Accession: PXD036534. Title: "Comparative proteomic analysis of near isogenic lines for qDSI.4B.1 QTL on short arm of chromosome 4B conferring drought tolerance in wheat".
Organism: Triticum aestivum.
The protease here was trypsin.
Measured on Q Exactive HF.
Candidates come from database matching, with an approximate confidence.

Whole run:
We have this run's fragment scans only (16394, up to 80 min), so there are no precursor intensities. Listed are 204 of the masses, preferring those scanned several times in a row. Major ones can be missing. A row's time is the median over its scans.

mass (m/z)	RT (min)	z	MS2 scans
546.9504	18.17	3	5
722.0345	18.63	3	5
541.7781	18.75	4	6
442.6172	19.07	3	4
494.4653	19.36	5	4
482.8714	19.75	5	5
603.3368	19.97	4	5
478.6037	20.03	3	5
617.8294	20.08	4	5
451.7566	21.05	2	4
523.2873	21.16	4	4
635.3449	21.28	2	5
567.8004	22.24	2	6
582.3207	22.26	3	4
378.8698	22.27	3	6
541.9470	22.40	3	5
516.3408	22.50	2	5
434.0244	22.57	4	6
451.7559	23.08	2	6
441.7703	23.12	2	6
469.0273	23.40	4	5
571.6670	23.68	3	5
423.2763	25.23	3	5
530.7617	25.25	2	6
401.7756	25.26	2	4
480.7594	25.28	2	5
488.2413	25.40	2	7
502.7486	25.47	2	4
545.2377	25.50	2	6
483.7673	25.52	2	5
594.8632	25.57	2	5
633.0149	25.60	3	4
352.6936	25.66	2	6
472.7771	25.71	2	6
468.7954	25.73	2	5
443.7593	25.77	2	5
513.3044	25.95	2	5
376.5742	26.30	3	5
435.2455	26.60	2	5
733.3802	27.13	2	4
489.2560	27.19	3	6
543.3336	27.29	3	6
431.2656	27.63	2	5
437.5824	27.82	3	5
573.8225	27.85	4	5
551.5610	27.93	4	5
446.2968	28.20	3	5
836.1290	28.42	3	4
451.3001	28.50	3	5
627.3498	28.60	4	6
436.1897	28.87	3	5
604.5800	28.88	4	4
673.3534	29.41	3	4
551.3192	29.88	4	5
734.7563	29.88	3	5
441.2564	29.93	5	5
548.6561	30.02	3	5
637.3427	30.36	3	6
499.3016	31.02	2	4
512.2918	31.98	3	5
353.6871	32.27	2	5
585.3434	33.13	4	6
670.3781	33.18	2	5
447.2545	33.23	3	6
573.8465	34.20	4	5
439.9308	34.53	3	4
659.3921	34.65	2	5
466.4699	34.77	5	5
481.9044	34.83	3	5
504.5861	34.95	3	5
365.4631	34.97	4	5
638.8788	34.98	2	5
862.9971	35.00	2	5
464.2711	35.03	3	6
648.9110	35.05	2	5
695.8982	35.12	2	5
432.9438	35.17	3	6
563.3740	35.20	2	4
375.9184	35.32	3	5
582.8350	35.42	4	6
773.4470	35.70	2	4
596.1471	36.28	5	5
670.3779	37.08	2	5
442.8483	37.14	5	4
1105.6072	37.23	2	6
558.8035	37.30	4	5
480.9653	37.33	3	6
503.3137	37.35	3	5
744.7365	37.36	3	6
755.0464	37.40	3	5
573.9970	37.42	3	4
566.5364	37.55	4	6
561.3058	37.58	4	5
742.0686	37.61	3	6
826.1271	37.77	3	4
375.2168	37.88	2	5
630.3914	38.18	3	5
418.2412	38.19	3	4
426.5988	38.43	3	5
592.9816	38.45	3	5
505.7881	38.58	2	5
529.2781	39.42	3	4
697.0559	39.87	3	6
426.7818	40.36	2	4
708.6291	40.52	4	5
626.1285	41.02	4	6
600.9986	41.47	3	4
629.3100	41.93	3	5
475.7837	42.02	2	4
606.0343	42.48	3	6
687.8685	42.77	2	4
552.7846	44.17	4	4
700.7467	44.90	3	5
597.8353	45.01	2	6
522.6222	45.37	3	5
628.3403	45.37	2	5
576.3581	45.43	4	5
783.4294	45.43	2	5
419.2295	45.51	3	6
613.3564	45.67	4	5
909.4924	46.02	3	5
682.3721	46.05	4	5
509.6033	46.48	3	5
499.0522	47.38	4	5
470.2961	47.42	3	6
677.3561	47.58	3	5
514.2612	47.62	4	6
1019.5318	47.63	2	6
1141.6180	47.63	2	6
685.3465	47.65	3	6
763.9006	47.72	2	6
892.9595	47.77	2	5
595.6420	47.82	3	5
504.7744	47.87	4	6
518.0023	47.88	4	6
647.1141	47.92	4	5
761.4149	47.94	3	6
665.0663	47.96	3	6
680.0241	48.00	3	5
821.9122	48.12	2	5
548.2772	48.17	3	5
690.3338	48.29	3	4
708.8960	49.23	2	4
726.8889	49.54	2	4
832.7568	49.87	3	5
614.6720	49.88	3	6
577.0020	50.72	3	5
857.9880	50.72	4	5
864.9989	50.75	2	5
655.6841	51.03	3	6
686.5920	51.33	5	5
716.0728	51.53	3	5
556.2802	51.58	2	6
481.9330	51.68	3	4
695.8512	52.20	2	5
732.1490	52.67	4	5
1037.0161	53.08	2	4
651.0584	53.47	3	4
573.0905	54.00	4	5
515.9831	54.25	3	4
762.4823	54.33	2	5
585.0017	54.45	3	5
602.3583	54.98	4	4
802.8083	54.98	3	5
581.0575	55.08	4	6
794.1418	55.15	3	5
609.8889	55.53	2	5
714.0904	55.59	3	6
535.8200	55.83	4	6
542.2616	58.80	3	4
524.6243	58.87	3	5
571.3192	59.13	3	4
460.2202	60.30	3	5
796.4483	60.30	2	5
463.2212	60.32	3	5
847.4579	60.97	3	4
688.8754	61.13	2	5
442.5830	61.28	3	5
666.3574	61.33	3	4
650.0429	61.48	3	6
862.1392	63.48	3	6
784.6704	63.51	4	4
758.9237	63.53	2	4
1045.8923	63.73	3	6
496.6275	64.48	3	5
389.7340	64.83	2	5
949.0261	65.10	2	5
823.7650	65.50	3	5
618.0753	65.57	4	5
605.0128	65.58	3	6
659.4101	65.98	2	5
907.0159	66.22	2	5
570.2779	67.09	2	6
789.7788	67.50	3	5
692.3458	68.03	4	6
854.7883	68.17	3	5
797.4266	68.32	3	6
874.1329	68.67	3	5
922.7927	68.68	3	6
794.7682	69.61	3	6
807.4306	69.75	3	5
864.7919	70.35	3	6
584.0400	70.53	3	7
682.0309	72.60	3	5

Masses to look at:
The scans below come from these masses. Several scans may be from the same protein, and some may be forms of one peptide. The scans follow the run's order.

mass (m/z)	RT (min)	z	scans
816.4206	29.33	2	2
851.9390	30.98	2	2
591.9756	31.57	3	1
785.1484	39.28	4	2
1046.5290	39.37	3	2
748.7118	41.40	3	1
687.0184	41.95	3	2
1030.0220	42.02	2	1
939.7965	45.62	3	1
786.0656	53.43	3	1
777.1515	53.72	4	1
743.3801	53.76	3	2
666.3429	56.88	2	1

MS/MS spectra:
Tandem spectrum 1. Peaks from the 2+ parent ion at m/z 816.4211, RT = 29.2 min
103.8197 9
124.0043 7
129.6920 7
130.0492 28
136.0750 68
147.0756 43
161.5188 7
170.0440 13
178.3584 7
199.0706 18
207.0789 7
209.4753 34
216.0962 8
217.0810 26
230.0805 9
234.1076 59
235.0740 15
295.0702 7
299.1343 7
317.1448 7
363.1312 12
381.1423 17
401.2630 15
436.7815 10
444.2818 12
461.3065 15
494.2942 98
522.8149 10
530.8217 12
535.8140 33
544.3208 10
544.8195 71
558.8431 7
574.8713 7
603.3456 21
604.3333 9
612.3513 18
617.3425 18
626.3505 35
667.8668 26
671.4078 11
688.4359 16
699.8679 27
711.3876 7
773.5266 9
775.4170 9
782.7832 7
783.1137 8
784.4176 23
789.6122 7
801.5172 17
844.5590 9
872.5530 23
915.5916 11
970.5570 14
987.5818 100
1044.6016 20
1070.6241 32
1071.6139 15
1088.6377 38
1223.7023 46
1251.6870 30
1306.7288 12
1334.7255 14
Shortlist:
* [iTRAQ8plex]-RVQLADTYM[Oxidation]SQ: very high
Protein: Ribulose bisphosphate carboxylase/oxygenase activase, chloroplastic (CFC21_052578, A0A9R1G912)
Annotation: y1-NH3 = 130.05, imm(Y) = 136.08, y1 = 147.08, internal-M[Oxidation]S-CO = 207.08, y2-H2O = 216.10, y2-NH3 = 217.08, y2 = 234.11, internal-M[Oxidation]S = 235.07, y3-CH4SO = 317.14, y3-H2O = 363.13, y3 = 381.14, b5^2 = 436.78, b1 = 461.31, b6^2 = 494.29, b7-H2O^2 = 535.81, b7^2 = 544.82, b8-H2O^2 = 617.34, b8^2 = 626.35, b3-NH3 = 671.41, b3 = 688.44, b9^2 = 699.87, a4 = 773.53, precursor-CH4SO^2 = 784.42, b4 = 801.52, a5 = 844.56, b5 = 872.55, b6-NH3 = 970.56, b6 = 987.58, b7-H2O = 1070.62, b7-NH3 = 1071.61, b7 = 1088.64, a8 = 1223.70, b8 = 1251.69, b9-CH4SO = 1334.73

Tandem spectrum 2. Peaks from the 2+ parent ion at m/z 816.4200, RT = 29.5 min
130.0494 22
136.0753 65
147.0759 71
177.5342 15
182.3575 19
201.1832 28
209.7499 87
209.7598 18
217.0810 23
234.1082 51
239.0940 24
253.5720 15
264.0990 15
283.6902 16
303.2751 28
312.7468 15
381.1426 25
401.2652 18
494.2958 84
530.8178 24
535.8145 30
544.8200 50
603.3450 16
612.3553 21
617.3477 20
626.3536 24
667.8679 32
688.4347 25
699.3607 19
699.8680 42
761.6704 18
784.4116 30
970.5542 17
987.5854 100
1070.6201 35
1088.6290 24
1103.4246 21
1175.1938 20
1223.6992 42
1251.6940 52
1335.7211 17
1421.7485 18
The same precursor as scan 1 and at about the same time. Shared peaks include that scan's b7, b7^2, b8, b8^2, b9^2, y1, y2 and y3.
Shortlist:
* [iTRAQ8plex]-RVQLADTYM[Oxidation]SQ: very high
Protein: Ribulose bisphosphate carboxylase/oxygenase activase, chloroplastic (CFC21_052578, A0A9R1G912)
Annotation: y1-NH3 = 130.05, imm(Y) = 136.08, y1 = 147.08, y2-NH3 = 217.08, y2 = 234.11, y3 = 381.14, b6^2 = 494.30, b7-H2O^2 = 535.81, b7^2 = 544.82, b8-H2O^2 = 617.35, b8^2 = 626.35, b3 = 688.43, b9^2 = 699.87, b6-NH3 = 970.55, b6 = 987.59, b7-H2O = 1070.62, b7 = 1088.63, a8 = 1223.70, b8 = 1251.69

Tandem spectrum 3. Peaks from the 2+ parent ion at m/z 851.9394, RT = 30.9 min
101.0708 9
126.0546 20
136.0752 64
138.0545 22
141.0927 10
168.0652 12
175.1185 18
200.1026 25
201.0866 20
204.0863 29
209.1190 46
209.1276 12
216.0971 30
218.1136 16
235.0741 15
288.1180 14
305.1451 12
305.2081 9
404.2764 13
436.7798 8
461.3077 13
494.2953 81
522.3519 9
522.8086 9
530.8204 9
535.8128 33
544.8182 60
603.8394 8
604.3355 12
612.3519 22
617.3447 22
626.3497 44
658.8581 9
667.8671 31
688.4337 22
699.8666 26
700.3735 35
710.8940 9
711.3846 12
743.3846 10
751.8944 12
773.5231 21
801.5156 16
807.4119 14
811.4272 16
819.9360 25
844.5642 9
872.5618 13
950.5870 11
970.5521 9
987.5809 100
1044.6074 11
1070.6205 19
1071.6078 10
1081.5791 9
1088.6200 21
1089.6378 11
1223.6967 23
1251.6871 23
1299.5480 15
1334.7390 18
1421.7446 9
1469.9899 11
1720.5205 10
Compared with scan 1, this peptide measures about 71.04 Da heavier. The peaks in common include scan 1's b5, b6, b6^2, b7, b7^2, b8, b8^2 and b9^2. Shifted by that mass: scan 1's y1 to 218.11 (y2 here), y2 to 305.15 (y3 here).
Shortlist:
* [iTRAQ8plex]-RVQLADTYM[Oxidation]SQA: very high
Protein: Ribulose bisphosphate carboxylase/oxygenase activase, chloroplastic (CFC21_052578, A0A9R1G912)
Annotation: imm(Q) = 101.07, imm(Y) = 136.08, y2-H2O = 200.10, y2-NH3 = 201.09, internal-SQ = 216.10, y2 = 218.11, internal-M[Oxidation]S = 235.07, y3-NH3 = 288.12, y3 = 305.15, intact tag = 305.21, b1 = 461.31, b6^2 = 494.30, b7-H2O^2 = 535.81, b7^2 = 544.82, b8-H2O^2 = 617.34, b8^2 = 626.35, b3 = 688.43, b9^2 = 699.87, b9^2 13C = 700.37, b10^2 = 743.38, a4 = 773.52, b4 = 801.52, b11^2 = 807.41, precursor-CH4SO^2 = 819.94, a5 = 844.56, b5 = 872.56, b6-NH3 = 970.55, b6 = 987.58, b7-H2O = 1070.62, b7-NH3 = 1071.61, b7 = 1088.62, a8 = 1223.70, b8 = 1251.69

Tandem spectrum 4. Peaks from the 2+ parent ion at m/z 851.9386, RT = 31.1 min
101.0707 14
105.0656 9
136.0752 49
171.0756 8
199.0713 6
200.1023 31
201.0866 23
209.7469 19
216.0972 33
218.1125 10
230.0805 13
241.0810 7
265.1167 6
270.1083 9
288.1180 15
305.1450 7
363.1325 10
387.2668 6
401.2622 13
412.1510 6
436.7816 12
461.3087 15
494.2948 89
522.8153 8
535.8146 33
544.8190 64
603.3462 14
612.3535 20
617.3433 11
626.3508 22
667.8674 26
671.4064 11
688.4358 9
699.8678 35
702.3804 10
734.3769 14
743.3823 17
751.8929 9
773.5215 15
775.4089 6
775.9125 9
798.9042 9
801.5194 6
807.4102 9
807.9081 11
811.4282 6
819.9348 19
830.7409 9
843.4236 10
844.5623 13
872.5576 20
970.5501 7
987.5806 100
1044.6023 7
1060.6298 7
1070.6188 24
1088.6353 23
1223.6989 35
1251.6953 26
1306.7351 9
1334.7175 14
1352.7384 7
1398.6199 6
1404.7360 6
The same precursor as scan 3 and at about the same time. The peaks in common include scan 3's b7^2, b8, b8^2, b9^2, b10^2, b11^2, y2 and y3.
Shortlist:
* [iTRAQ8plex]-RVQLADTYM[Oxidation]SQA: very high
Protein: Ribulose bisphosphate carboxylase/oxygenase activase, chloroplastic (CFC21_052578, A0A9R1G912)
Annotation: imm(Q) = 101.07, imm(Y) = 136.08, y2-H2O = 200.10, y2-NH3 = 201.09, internal-SQ = 216.10, y2 = 218.11, internal-TY = 265.12, y3-NH3 = 288.12, y3 = 305.15, internal-M[Oxidation]SQ = 363.13, internal-TYM[Oxidation] = 412.15, b1 = 461.31, b6^2 = 494.29, b7-H2O^2 = 535.81, b7^2 = 544.82, b8-H2O^2 = 617.34, b8^2 = 626.35, b3-NH3 = 671.41, b3 = 688.44, b9^2 = 699.87, b10-H2O^2 = 734.38, b10^2 = 743.38, a4 = 773.52, b11-NH3^2 = 798.90, b4 = 801.52, b11^2 = 807.41, b11^2 13C = 807.91, precursor-CH4SO^2 = 819.93, precursor-NH3^2 = 843.42, a5 = 844.56, b5 = 872.56, b6-NH3 = 970.55, b6 = 987.58, a7 = 1060.63, b7-H2O = 1070.62, b7 = 1088.64, a8 = 1223.70, b8 = 1251.70

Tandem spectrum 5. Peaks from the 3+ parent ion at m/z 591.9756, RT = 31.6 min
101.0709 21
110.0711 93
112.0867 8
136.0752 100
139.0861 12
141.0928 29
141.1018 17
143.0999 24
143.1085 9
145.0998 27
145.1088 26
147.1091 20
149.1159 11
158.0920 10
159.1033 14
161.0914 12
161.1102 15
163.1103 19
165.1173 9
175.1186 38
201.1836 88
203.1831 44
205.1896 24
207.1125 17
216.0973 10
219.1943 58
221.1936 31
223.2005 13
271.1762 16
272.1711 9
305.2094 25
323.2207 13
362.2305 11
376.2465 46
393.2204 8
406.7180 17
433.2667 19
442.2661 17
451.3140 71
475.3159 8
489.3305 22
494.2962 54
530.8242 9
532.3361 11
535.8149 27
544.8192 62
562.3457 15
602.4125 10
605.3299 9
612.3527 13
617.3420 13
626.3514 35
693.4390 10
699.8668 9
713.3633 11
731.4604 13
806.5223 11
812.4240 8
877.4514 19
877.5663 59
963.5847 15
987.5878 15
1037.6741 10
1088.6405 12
Shortlist:
* [iTRAQ8plex]-RVQLADTYM[Oxidation]SQAA: very low
Protein: Ribulose bisphosphate carboxylase/oxygenase activase, chloroplastic (CFC21_052578, A0A9R1G912), if the peptide is right
Annotation: imm(Q) = 101.07, imm(R-NH3) = 112.09, imm(Y) = 136.08, y2 = 161.09, intact tag = 305.21, b6^2 = 494.30, b7-H2O^2 = 535.81, b7^2 = 544.82, b8-H2O^2 = 617.34, b8^2 = 626.35, b9^2 = 699.87, b6 = 987.59, b7 = 1088.64

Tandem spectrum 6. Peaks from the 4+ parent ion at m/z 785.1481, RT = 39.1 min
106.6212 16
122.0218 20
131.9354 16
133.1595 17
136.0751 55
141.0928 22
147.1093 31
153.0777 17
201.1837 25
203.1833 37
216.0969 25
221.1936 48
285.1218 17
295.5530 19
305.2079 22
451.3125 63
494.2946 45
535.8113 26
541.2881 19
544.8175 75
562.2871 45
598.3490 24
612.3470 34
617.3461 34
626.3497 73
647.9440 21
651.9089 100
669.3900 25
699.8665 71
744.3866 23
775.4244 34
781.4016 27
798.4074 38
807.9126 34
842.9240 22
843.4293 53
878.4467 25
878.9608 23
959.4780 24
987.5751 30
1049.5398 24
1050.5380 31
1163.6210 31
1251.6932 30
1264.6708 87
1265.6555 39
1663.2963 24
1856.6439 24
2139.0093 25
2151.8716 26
Against scan 3, the neutral mass is about 1434.70 Da heavier. The peaks in common include scan 3's b6, b6^2, b7^2, b8, b8^2 and b9^2.
Shortlist:
* [iTRAQ8plex]-RVQLADTYM[Oxidation]SQAALGDANQDAM[Oxidation]K[iTRAQ8plex]: high
Protein: Ribulose bisphosphate carboxylase/oxygenase activase, chloroplastic (CFC21_052578, A0A9R1G912)
Annotation: imm(Y) = 136.08, intact tag = 305.21, y1 = 451.31, b6^2 = 494.29, b7-H2O^2 = 535.81, b7^2 = 544.82, y2 = 598.35, b8-H2O^2 = 617.35, b8^2 = 626.35, y3 = 669.39, b9^2 = 699.87, b11-H2O^2 = 798.41, b12^2 = 842.92, b13^2 = 878.45, b6 = 987.58, b8 = 1251.69

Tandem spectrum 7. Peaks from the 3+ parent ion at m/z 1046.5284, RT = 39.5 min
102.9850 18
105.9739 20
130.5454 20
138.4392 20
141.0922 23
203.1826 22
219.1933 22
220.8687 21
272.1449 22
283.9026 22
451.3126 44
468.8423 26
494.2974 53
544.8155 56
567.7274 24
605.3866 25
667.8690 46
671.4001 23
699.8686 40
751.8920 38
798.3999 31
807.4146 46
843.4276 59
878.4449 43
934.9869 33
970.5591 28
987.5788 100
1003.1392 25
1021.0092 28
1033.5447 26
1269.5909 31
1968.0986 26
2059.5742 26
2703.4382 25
The same neutral mass as scan 6, at another charge and at about the same time. Shared peaks include that scan's b6, b6^2, b7^2, b9^2, b13^2 and y1.
Shortlist:
* [iTRAQ8plex]-RVQLADTYM[Oxidation]SQAALGDANQDAM[Oxidation]K[iTRAQ8plex]: high
Protein: Ribulose bisphosphate carboxylase/oxygenase activase, chloroplastic (CFC21_052578, A0A9R1G912)
Annotation: y1 = 451.31, b6^2 = 494.30, b7^2 = 544.82, y3-CH4SO = 605.39, b9^2 = 699.87, b11-H2O^2 = 798.40, b11^2 = 807.41, b13^2 = 878.44, b14^2 = 934.99, b6-NH3 = 970.56, b6 = 987.58, b16^2 = 1021.01, y7-CH4SO = 1033.54, y9 = 1269.59

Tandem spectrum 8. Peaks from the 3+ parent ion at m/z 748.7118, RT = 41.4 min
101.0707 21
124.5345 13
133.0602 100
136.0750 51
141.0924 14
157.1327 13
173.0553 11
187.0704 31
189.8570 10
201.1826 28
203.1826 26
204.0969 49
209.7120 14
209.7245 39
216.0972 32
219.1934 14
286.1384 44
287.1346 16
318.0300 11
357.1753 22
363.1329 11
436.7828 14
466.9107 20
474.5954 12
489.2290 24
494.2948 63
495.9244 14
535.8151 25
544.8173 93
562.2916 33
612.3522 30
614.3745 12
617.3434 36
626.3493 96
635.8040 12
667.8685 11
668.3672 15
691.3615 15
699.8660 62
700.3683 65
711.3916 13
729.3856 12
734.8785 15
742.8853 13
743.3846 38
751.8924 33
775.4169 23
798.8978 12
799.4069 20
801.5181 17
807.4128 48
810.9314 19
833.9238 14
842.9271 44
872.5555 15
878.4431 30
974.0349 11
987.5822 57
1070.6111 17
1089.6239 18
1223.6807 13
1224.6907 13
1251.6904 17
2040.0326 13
Against scan 3, the neutral mass is about 541.25 Da heavier. The peaks in common include that scan's b6, b6^2, b7^2, b8, b8^2, b9^2, b10^2 and b11^2.
Shortlist:
* [iTRAQ8plex]-RVQLADTYM[Oxidation]SQAALGDAN: very high
Protein: Ribulose bisphosphate carboxylase/oxygenase activase, chloroplastic (CFC21_052578, A0A9R1G912)
Annotation: imm(Q) = 101.07, y1 = 133.06, imm(Y) = 136.08, internal-GD = 173.06, y2-NH3 = 187.07, y2 = 204.10, internal-SQ = 216.10, internal-LGD = 286.14, internal-SQA = 287.13, internal-ALGD = 357.18, internal-M[Oxidation]SQ = 363.13, b5^2 = 436.78, y5 = 489.23, b6^2 = 494.29, b7-H2O^2 = 535.82, b7^2 = 544.82, b8-H2O^2 = 617.34, b8^2 = 626.35, b9-NH3^2 = 691.36, b9^2 = 699.87, b9^2 13C = 700.37, b10^2 = 743.38, b11-NH3^2 = 798.90, b4 = 801.52, b11^2 = 807.41, b12-H2O^2 = 833.92, b12^2 = 842.93, b5 = 872.56, b13^2 = 878.44, b6 = 987.58, b7-H2O = 1070.61, b8 = 1251.69

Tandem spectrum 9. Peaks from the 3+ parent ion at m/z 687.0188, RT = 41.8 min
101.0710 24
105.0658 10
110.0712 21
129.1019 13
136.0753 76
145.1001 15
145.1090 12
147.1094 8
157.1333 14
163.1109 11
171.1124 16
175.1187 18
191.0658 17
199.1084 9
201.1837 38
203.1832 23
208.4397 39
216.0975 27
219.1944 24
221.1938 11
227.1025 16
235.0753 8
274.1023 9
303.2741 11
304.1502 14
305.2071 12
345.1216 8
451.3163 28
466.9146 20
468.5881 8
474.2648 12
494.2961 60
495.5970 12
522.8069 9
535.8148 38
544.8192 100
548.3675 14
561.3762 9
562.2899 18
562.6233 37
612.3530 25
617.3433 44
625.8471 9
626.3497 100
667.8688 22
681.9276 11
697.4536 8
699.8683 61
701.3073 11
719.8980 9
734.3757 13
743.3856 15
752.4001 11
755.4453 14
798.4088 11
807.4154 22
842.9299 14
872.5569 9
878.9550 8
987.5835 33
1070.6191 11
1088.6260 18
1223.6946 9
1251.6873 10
Against scan 8, this peptide measures about 185.08 Da lighter. The peaks in common include that scan's b6^2, b7^2, b8, b8^2, b9^2, b10^2, b11^2 and b12^2. Moved by the same mass: that scan's y5 to 304.15 (y3 here).
Shortlist:
* [iTRAQ8plex]-RVQLADTYM[Oxidation]SQAALGD: very high
Protein: Ribulose bisphosphate carboxylase/oxygenase activase, chloroplastic (CFC21_052578, A0A9R1G912)
Annotation: imm(Q) = 101.07, imm(Y) = 136.08, internal-LG = 171.11, y2 = 191.07, internal-SQ = 216.10, internal-M[Oxidation]S = 235.08, y3 = 304.15, b6^2 = 494.30, b7-H2O^2 = 535.81, b7^2 = 544.82, b8-H2O^2 = 617.34, b8^2 = 626.35, b9^2 = 699.87, b10-H2O^2 = 734.38, b10^2 = 743.39, b11-H2O^2 = 798.41, b11^2 = 807.42, b12^2 = 842.93, b5 = 872.56, b6 = 987.58, b7-H2O = 1070.62, b7 = 1088.63, a8 = 1223.69, b8 = 1251.69

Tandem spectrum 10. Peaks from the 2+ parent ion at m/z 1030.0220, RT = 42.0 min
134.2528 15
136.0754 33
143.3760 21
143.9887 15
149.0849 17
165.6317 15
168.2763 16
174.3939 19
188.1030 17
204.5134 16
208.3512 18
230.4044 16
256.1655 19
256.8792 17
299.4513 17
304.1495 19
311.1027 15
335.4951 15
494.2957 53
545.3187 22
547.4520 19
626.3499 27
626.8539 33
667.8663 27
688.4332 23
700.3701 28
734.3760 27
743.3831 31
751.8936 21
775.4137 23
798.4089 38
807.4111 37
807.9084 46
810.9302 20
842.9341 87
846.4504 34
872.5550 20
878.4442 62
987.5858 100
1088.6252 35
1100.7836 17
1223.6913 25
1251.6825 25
Same neutral mass as scan 9, at another charge and at about the same time. Recurring here: scan 9's b6, b7, b8, b8^2, b10^2, b11^2, b12^2 and y3.
Shortlist:
* [iTRAQ8plex]-RVQLADTYM[Oxidation]SQAALGD: very high
Protein: Ribulose bisphosphate carboxylase/oxygenase activase, chloroplastic (CFC21_052578, A0A9R1G912)
Annotation: imm(Y) = 136.08, internal-AAL = 256.17, y3 = 304.15, internal-YM[Oxidation] = 311.10, b8^2 = 626.35, b8^2 13C = 626.85, b3 = 688.43, b10-H2O^2 = 734.38, b10^2 = 743.38, b11-H2O^2 = 798.41, b11^2 = 807.41, b11^2 13C = 807.91, b12^2 = 842.93, b5 = 872.56, b13^2 = 878.44, b6 = 987.59, b7 = 1088.63, a8 = 1223.69, b8 = 1251.68

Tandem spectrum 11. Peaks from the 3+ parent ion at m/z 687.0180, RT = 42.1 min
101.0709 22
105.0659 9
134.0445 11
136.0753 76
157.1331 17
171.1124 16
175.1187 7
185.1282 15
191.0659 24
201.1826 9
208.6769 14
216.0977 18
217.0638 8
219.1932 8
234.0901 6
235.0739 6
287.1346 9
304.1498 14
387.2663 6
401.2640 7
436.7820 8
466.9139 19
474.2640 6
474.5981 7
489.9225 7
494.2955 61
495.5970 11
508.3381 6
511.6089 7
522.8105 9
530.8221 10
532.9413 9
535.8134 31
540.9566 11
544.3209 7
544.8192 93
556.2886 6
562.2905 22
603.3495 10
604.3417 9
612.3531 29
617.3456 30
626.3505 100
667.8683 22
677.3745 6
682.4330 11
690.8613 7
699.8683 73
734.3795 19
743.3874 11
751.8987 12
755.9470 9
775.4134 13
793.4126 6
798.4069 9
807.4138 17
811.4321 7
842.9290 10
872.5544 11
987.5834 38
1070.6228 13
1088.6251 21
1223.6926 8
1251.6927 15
The same precursor as scan 9 and at about the same time. Shared peaks include that scan's b8, b8^2, b9^2, b10^2, b11^2, b12^2, y2 and y3.
Shortlist:
* [iTRAQ8plex]-RVQLADTYM[Oxidation]SQAALGD: very high
Protein: Ribulose bisphosphate carboxylase/oxygenase activase, chloroplastic (CFC21_052578, A0A9R1G912)
Annotation: imm(Q) = 101.07, y1 = 134.04, imm(Y) = 136.08, internal-LA-CO = 157.13, internal-LG = 171.11, internal-LA = 185.13, y2 = 191.07, internal-SQ = 216.10, internal-M[Oxidation]S-H2O = 217.06, internal-M[Oxidation]S = 235.07, internal-SQA = 287.13, y3 = 304.15, b4^2 = 401.26, b5^2 = 436.78, b6^2 = 494.30, b7-H2O^2 = 535.81, b7^2 = 544.82, b8-H2O^2 = 617.35, b8^2 = 626.35, b9-H2O^2 = 690.86, b9^2 = 699.87, b10-H2O^2 = 734.38, b10^2 = 743.39, b11-H2O^2 = 798.41, b11^2 = 807.41, b12^2 = 842.93, b5 = 872.55, b6 = 987.58, b7-H2O = 1070.62, b7 = 1088.63, a8 = 1223.69, b8 = 1251.69

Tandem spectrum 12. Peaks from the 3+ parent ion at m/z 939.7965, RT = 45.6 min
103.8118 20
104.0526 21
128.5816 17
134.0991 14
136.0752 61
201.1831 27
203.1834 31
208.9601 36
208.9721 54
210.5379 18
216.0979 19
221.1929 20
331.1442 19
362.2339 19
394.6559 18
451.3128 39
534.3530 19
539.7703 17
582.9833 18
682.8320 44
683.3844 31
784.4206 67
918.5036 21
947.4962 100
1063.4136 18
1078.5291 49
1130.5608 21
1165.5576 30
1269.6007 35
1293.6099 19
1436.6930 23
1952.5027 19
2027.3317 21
Against scan 6, this peptide measures about 320.20 Da lighter. Recurring here: scan 6's y1. Moved by the same mass, divided by the ion's charge: that scan's b9^2 to 539.77, b12^2 to 682.83.
Shortlist:
* RVQLADTYMSQAALGDANQDAM[Oxidation]K[iTRAQ8plex]: high
Protein: Ribulose bisphosphate carboxylase/oxygenase activase, chloroplastic (CFC21_052578, A0A9R1G912)
Annotation: imm(M) = 104.05, imm(Y) = 136.08, internal-SQ = 216.10, y1 = 451.31, y2-CH4SO = 534.35, b9^2 = 539.77, b12^2 = 682.83, b6 = 683.38, b7 = 784.42, b8 = 947.50, b9 = 1078.53, b10 = 1165.56, y9 = 1269.60, b11 = 1293.61, y11-NH3 = 1436.69

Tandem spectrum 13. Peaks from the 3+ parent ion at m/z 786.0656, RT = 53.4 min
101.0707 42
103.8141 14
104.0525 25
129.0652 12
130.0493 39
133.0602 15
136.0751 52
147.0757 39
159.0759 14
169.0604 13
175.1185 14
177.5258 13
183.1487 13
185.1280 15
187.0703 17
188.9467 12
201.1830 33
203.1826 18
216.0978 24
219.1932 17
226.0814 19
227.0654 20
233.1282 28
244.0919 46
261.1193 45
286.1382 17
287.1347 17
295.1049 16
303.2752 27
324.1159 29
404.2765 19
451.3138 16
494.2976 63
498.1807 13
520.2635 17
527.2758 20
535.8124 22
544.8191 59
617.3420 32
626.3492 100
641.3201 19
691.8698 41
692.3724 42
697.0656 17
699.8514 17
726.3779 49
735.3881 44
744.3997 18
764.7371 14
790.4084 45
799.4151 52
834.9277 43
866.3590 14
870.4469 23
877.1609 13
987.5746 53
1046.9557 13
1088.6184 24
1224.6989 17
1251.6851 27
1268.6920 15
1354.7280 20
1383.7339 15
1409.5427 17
Compared with scan 8, this peptide measures about 112.06 Da heavier. The peaks in common include scan 8's b6, b6^2, b7^2, b8 and b8^2. Shifted by that mass, divided by the ion's charge: scan 8's b10^2 to 799.42 (b11^2 here).
Shortlist:
* [iTRAQ8plex]-RVQLADTYMSQAALGDANQ: very high
Protein: Ribulose bisphosphate carboxylase/oxygenase activase, chloroplastic (CFC21_052578, A0A9R1G912)
Annotation: imm(Q) = 101.07, imm(M) = 104.05, y1-H2O = 129.07, y1-NH3 = 130.05, imm(Y) = 136.08, y1 = 147.08, internal-AD-CO = 159.08, internal-LA = 185.13, internal-AD = 187.07, internal-SQ = 216.10, y2-NH3 = 244.09, y2 = 261.12, internal-LGD = 286.14, internal-SQA = 287.13, b6^2 = 494.30, b7-H2O^2 = 535.81, b7^2 = 544.82, b8-H2O^2 = 617.34, b8^2 = 626.35, b9^2 = 691.87, b9^2 13C = 692.37, b10-H2O^2 = 726.38, b10^2 = 735.39, b11-H2O^2 = 790.41, b11^2 = 799.42, b12^2 = 834.93, b13^2 = 870.45, b6 = 987.57, b7 = 1088.62, b8 = 1251.69

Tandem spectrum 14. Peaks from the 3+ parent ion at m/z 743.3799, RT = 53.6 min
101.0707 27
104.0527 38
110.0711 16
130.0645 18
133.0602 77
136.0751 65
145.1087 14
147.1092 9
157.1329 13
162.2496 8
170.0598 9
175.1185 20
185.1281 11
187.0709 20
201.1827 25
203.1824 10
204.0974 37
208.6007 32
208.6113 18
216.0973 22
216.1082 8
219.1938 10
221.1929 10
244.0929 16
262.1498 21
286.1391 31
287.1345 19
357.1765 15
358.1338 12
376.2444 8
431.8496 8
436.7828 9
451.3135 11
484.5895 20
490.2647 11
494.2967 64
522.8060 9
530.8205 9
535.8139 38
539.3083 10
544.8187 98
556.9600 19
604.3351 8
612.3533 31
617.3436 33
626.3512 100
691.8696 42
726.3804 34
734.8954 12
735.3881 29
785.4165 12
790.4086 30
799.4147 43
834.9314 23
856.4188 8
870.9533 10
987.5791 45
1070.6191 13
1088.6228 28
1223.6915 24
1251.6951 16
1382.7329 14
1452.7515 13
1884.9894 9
Relative to scan 8, this peptide measures about 16.00 Da lighter. Shared peaks include scan 8's b5^2, b6, b6^2, b7^2, b8, b8^2, y1 and y2. Moved by the same mass, divided by the ion's charge: that scan's b9^2 to 691.87, b10^2 to 735.39, b11^2 to 799.41, b12^2 to 834.93.
Shortlist:
* [iTRAQ8plex]-RVQLADTYMSQAALGDAN: very high
Protein: Ribulose bisphosphate carboxylase/oxygenase activase, chloroplastic (CFC21_052578, A0A9R1G912)
Annotation: imm(Q) = 101.07, imm(M) = 104.05, y1 = 133.06, imm(Y) = 136.08, internal-LA-CO = 157.13, internal-LA = 185.13, y2-NH3 = 187.07, y2 = 204.10, internal-SQ = 216.10, internal-GDA = 244.09, internal-LGD = 286.14, internal-SQA = 287.13, internal-ALGD = 357.18, y4-H2O = 358.13, b5^2 = 436.78, b6^2 = 494.30, b7-H2O^2 = 535.81, b7^2 = 544.82, b8-H2O^2 = 617.34, b8^2 = 626.35, b9^2 = 691.87, b10-H2O^2 = 726.38, b10^2 = 735.39, b11-H2O^2 = 790.41, b11^2 = 799.41, b12^2 = 834.93, b6 = 987.58, b7-H2O = 1070.62, b7 = 1088.62, a8 = 1223.69, b8 = 1251.70, b9 = 1382.73, b10-NH3 = 1452.75

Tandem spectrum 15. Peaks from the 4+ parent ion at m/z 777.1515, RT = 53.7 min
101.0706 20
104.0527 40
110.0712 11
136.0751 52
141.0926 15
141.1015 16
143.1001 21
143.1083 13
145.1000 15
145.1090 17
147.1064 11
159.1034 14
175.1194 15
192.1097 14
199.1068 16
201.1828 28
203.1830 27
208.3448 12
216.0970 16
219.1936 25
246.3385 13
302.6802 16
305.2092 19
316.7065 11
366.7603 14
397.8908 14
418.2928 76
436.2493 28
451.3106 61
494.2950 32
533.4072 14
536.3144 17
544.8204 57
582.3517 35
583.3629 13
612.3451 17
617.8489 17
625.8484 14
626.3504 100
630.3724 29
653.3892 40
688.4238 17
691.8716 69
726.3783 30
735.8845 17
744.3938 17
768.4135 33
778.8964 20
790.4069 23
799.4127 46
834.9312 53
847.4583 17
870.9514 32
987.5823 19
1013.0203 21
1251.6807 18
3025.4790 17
Relative to scan 6, this peptide measures about 31.99 Da lighter. The peaks in common include that scan's b6, b6^2, b7^2, b8, b8^2 and y1.
Shortlist:
* [iTRAQ8plex]-RVQLADTYMSQAALGDANQDAMK[iTRAQ8plex]: very high
Protein: Ribulose bisphosphate carboxylase/oxygenase activase, chloroplastic (CFC21_052578, A0A9R1G912)
Annotation: imm(Q) = 101.07, imm(M) = 104.05, imm(Y) = 136.08, internal-SQ = 216.10, intact tag = 305.21, y1 = 451.31, b6^2 = 494.30, b7-NH3^2 = 536.31, b7^2 = 544.82, y2 = 582.35, b8-NH3^2 = 617.85, b8^2 = 626.35, y3 = 653.39, b3 = 688.42, b9^2 = 691.87, b10-H2O^2 = 726.38, y4 = 768.41, b11-H2O^2 = 790.41, b11^2 = 799.41, b12^2 = 834.93, b6 = 987.58, b16^2 = 1013.02, b8 = 1251.68

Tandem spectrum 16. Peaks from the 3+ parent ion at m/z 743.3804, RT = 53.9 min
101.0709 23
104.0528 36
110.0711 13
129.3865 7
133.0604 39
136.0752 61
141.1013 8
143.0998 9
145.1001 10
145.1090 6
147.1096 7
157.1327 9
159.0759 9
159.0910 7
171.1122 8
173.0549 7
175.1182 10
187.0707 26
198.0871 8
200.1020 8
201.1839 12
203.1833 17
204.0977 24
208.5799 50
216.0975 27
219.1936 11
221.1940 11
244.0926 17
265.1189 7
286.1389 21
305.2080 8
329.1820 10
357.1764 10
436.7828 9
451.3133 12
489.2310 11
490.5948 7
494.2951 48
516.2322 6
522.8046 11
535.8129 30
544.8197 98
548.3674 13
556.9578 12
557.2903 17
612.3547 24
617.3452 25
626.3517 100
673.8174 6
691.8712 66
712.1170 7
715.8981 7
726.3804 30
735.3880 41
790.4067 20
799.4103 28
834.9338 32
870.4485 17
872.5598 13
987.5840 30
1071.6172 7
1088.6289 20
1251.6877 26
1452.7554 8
Same precursor as scan 14 and at about the same time. Shared peaks include that scan's b8, b8^2, b9^2, b10^2, b11^2, b12^2, y1 and y2.
Shortlist:
* [iTRAQ8plex]-RVQLADTYMSQAALGDAN: very high
Protein: Ribulose bisphosphate carboxylase/oxygenase activase, chloroplastic (CFC21_052578, A0A9R1G912)
Annotation: imm(Q) = 101.07, imm(M) = 104.05, y1 = 133.06, imm(Y) = 136.08, internal-LG = 171.11, internal-GD = 173.05, y2-NH3 = 187.07, internal-SQ-H2O = 198.09, internal-QA = 200.10, y2 = 204.10, internal-SQ = 216.10, internal-GDA = 244.09, internal-TY = 265.12, internal-LGD = 286.14, internal-ALGD = 357.18, b5^2 = 436.78, y5 = 489.23, b6^2 = 494.30, b7-H2O^2 = 535.81, b7^2 = 544.82, b8-H2O^2 = 617.35, b8^2 = 626.35, b9^2 = 691.87, b10-H2O^2 = 726.38, b10^2 = 735.39, b11-H2O^2 = 790.41, b11^2 = 799.41, b12^2 = 834.93, b13^2 = 870.45, b5 = 872.56, b6 = 987.58, b7-NH3 = 1071.62, b7 = 1088.63, b8 = 1251.69

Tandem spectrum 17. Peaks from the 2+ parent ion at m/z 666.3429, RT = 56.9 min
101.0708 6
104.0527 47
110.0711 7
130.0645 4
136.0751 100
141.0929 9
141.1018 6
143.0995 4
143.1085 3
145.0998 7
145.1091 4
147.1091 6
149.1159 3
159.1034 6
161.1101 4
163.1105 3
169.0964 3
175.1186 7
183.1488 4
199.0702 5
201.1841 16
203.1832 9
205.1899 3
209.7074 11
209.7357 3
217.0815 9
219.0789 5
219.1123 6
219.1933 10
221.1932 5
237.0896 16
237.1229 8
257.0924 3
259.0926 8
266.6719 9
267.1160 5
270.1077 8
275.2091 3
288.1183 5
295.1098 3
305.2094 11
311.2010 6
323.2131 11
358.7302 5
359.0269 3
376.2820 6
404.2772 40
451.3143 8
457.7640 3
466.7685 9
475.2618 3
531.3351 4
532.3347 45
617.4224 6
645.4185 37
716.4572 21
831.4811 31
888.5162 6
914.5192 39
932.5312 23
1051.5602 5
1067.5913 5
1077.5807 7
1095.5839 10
Shortlist:
* [iTRAQ8plex]-VQLADTYMS: very high
Protein: Ribulose bisphosphate carboxylase/oxygenase activase, chloroplastic (CFC21_052578, A0A9R1G912)
Annotation: imm(Q) = 101.07, imm(M) = 104.05, imm(Y) = 136.08, internal-DT-H2O = 199.07, internal-DT = 217.08, y2-H2O = 219.08, y2 = 237.09, internal-YM-CO = 267.12, internal-ADT-H2O = 270.11, internal-ADT = 288.12, internal-YM = 295.11, intact tag = 305.21, a1 = 376.28, b1 = 404.28, b2 = 532.33, a3 = 617.42, b3 = 645.42, b4 = 716.46, b5 = 831.48, b6-H2O = 914.52, b6 = 932.53, a7 = 1067.59, b7-H2O = 1077.58, b7 = 1095.58

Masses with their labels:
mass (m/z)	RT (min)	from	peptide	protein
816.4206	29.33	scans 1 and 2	[iTRAQ8plex]-RVQLADTYM[Oxidation]SQ	Ribulose bisphosphate carboxylase/oxygenase activase, chloroplastic (A0A9R1G912)
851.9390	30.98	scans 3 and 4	[iTRAQ8plex]-RVQLADTYM[Oxidation]SQA	Ribulose bisphosphate carboxylase/oxygenase activase, chloroplastic (A0A9R1G912)
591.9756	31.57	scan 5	[iTRAQ8plex]-RVQLADTYM[Oxidation]SQAA (only a guess)	Ribulose bisphosphate carboxylase/oxygenase activase, chloroplastic (A0A9R1G912), if the peptide is right
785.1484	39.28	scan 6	[iTRAQ8plex]-RVQLADTYM[Oxidation]SQAALGDANQDAM[Oxidation]K[iTRAQ8plex]	Ribulose bisphosphate carboxylase/oxygenase activase, chloroplastic (A0A9R1G912)
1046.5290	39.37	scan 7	[iTRAQ8plex]-RVQLADTYM[Oxidation]SQAALGDANQDAM[Oxidation]K[iTRAQ8plex]	Ribulose bisphosphate carboxylase/oxygenase activase, chloroplastic (A0A9R1G912)
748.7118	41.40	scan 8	[iTRAQ8plex]-RVQLADTYM[Oxidation]SQAALGDAN	Ribulose bisphosphate carboxylase/oxygenase activase, chloroplastic (A0A9R1G912)
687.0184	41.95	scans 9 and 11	[iTRAQ8plex]-RVQLADTYM[Oxidation]SQAALGD	Ribulose bisphosphate carboxylase/oxygenase activase, chloroplastic (A0A9R1G912)
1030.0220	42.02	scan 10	[iTRAQ8plex]-RVQLADTYM[Oxidation]SQAALGD	Ribulose bisphosphate carboxylase/oxygenase activase, chloroplastic (A0A9R1G912)
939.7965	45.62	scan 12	RVQLADTYMSQAALGDANQDAM[Oxidation]K[iTRAQ8plex]	Ribulose bisphosphate carboxylase/oxygenase activase, chloroplastic (A0A9R1G912)
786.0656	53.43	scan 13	[iTRAQ8plex]-RVQLADTYMSQAALGDANQ	Ribulose bisphosphate carboxylase/oxygenase activase, chloroplastic (A0A9R1G912)
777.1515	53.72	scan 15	[iTRAQ8plex]-RVQLADTYMSQAALGDANQDAMK[iTRAQ8plex]	Ribulose bisphosphate carboxylase/oxygenase activase, chloroplastic (A0A9R1G912)
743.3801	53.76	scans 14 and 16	[iTRAQ8plex]-RVQLADTYMSQAALGDAN	Ribulose bisphosphate carboxylase/oxygenase activase, chloroplastic (A0A9R1G912)
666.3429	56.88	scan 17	[iTRAQ8plex]-VQLADTYMS	Ribulose bisphosphate carboxylase/oxygenase activase, chloroplastic (A0A9R1G912)

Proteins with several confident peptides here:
- Scans 1, 2, 3, 4, 6, 7, 8, 9, 10, 11, 12, 13, 14, 15, 16 and 17: 7 peptides of Ribulose bisphosphate carboxylase/oxygenase activase, chloroplastic (CFC21_052578, A0A9R1G912). These scans cover residues 399-421 of its 464 residues. Scan 5 may belong here too.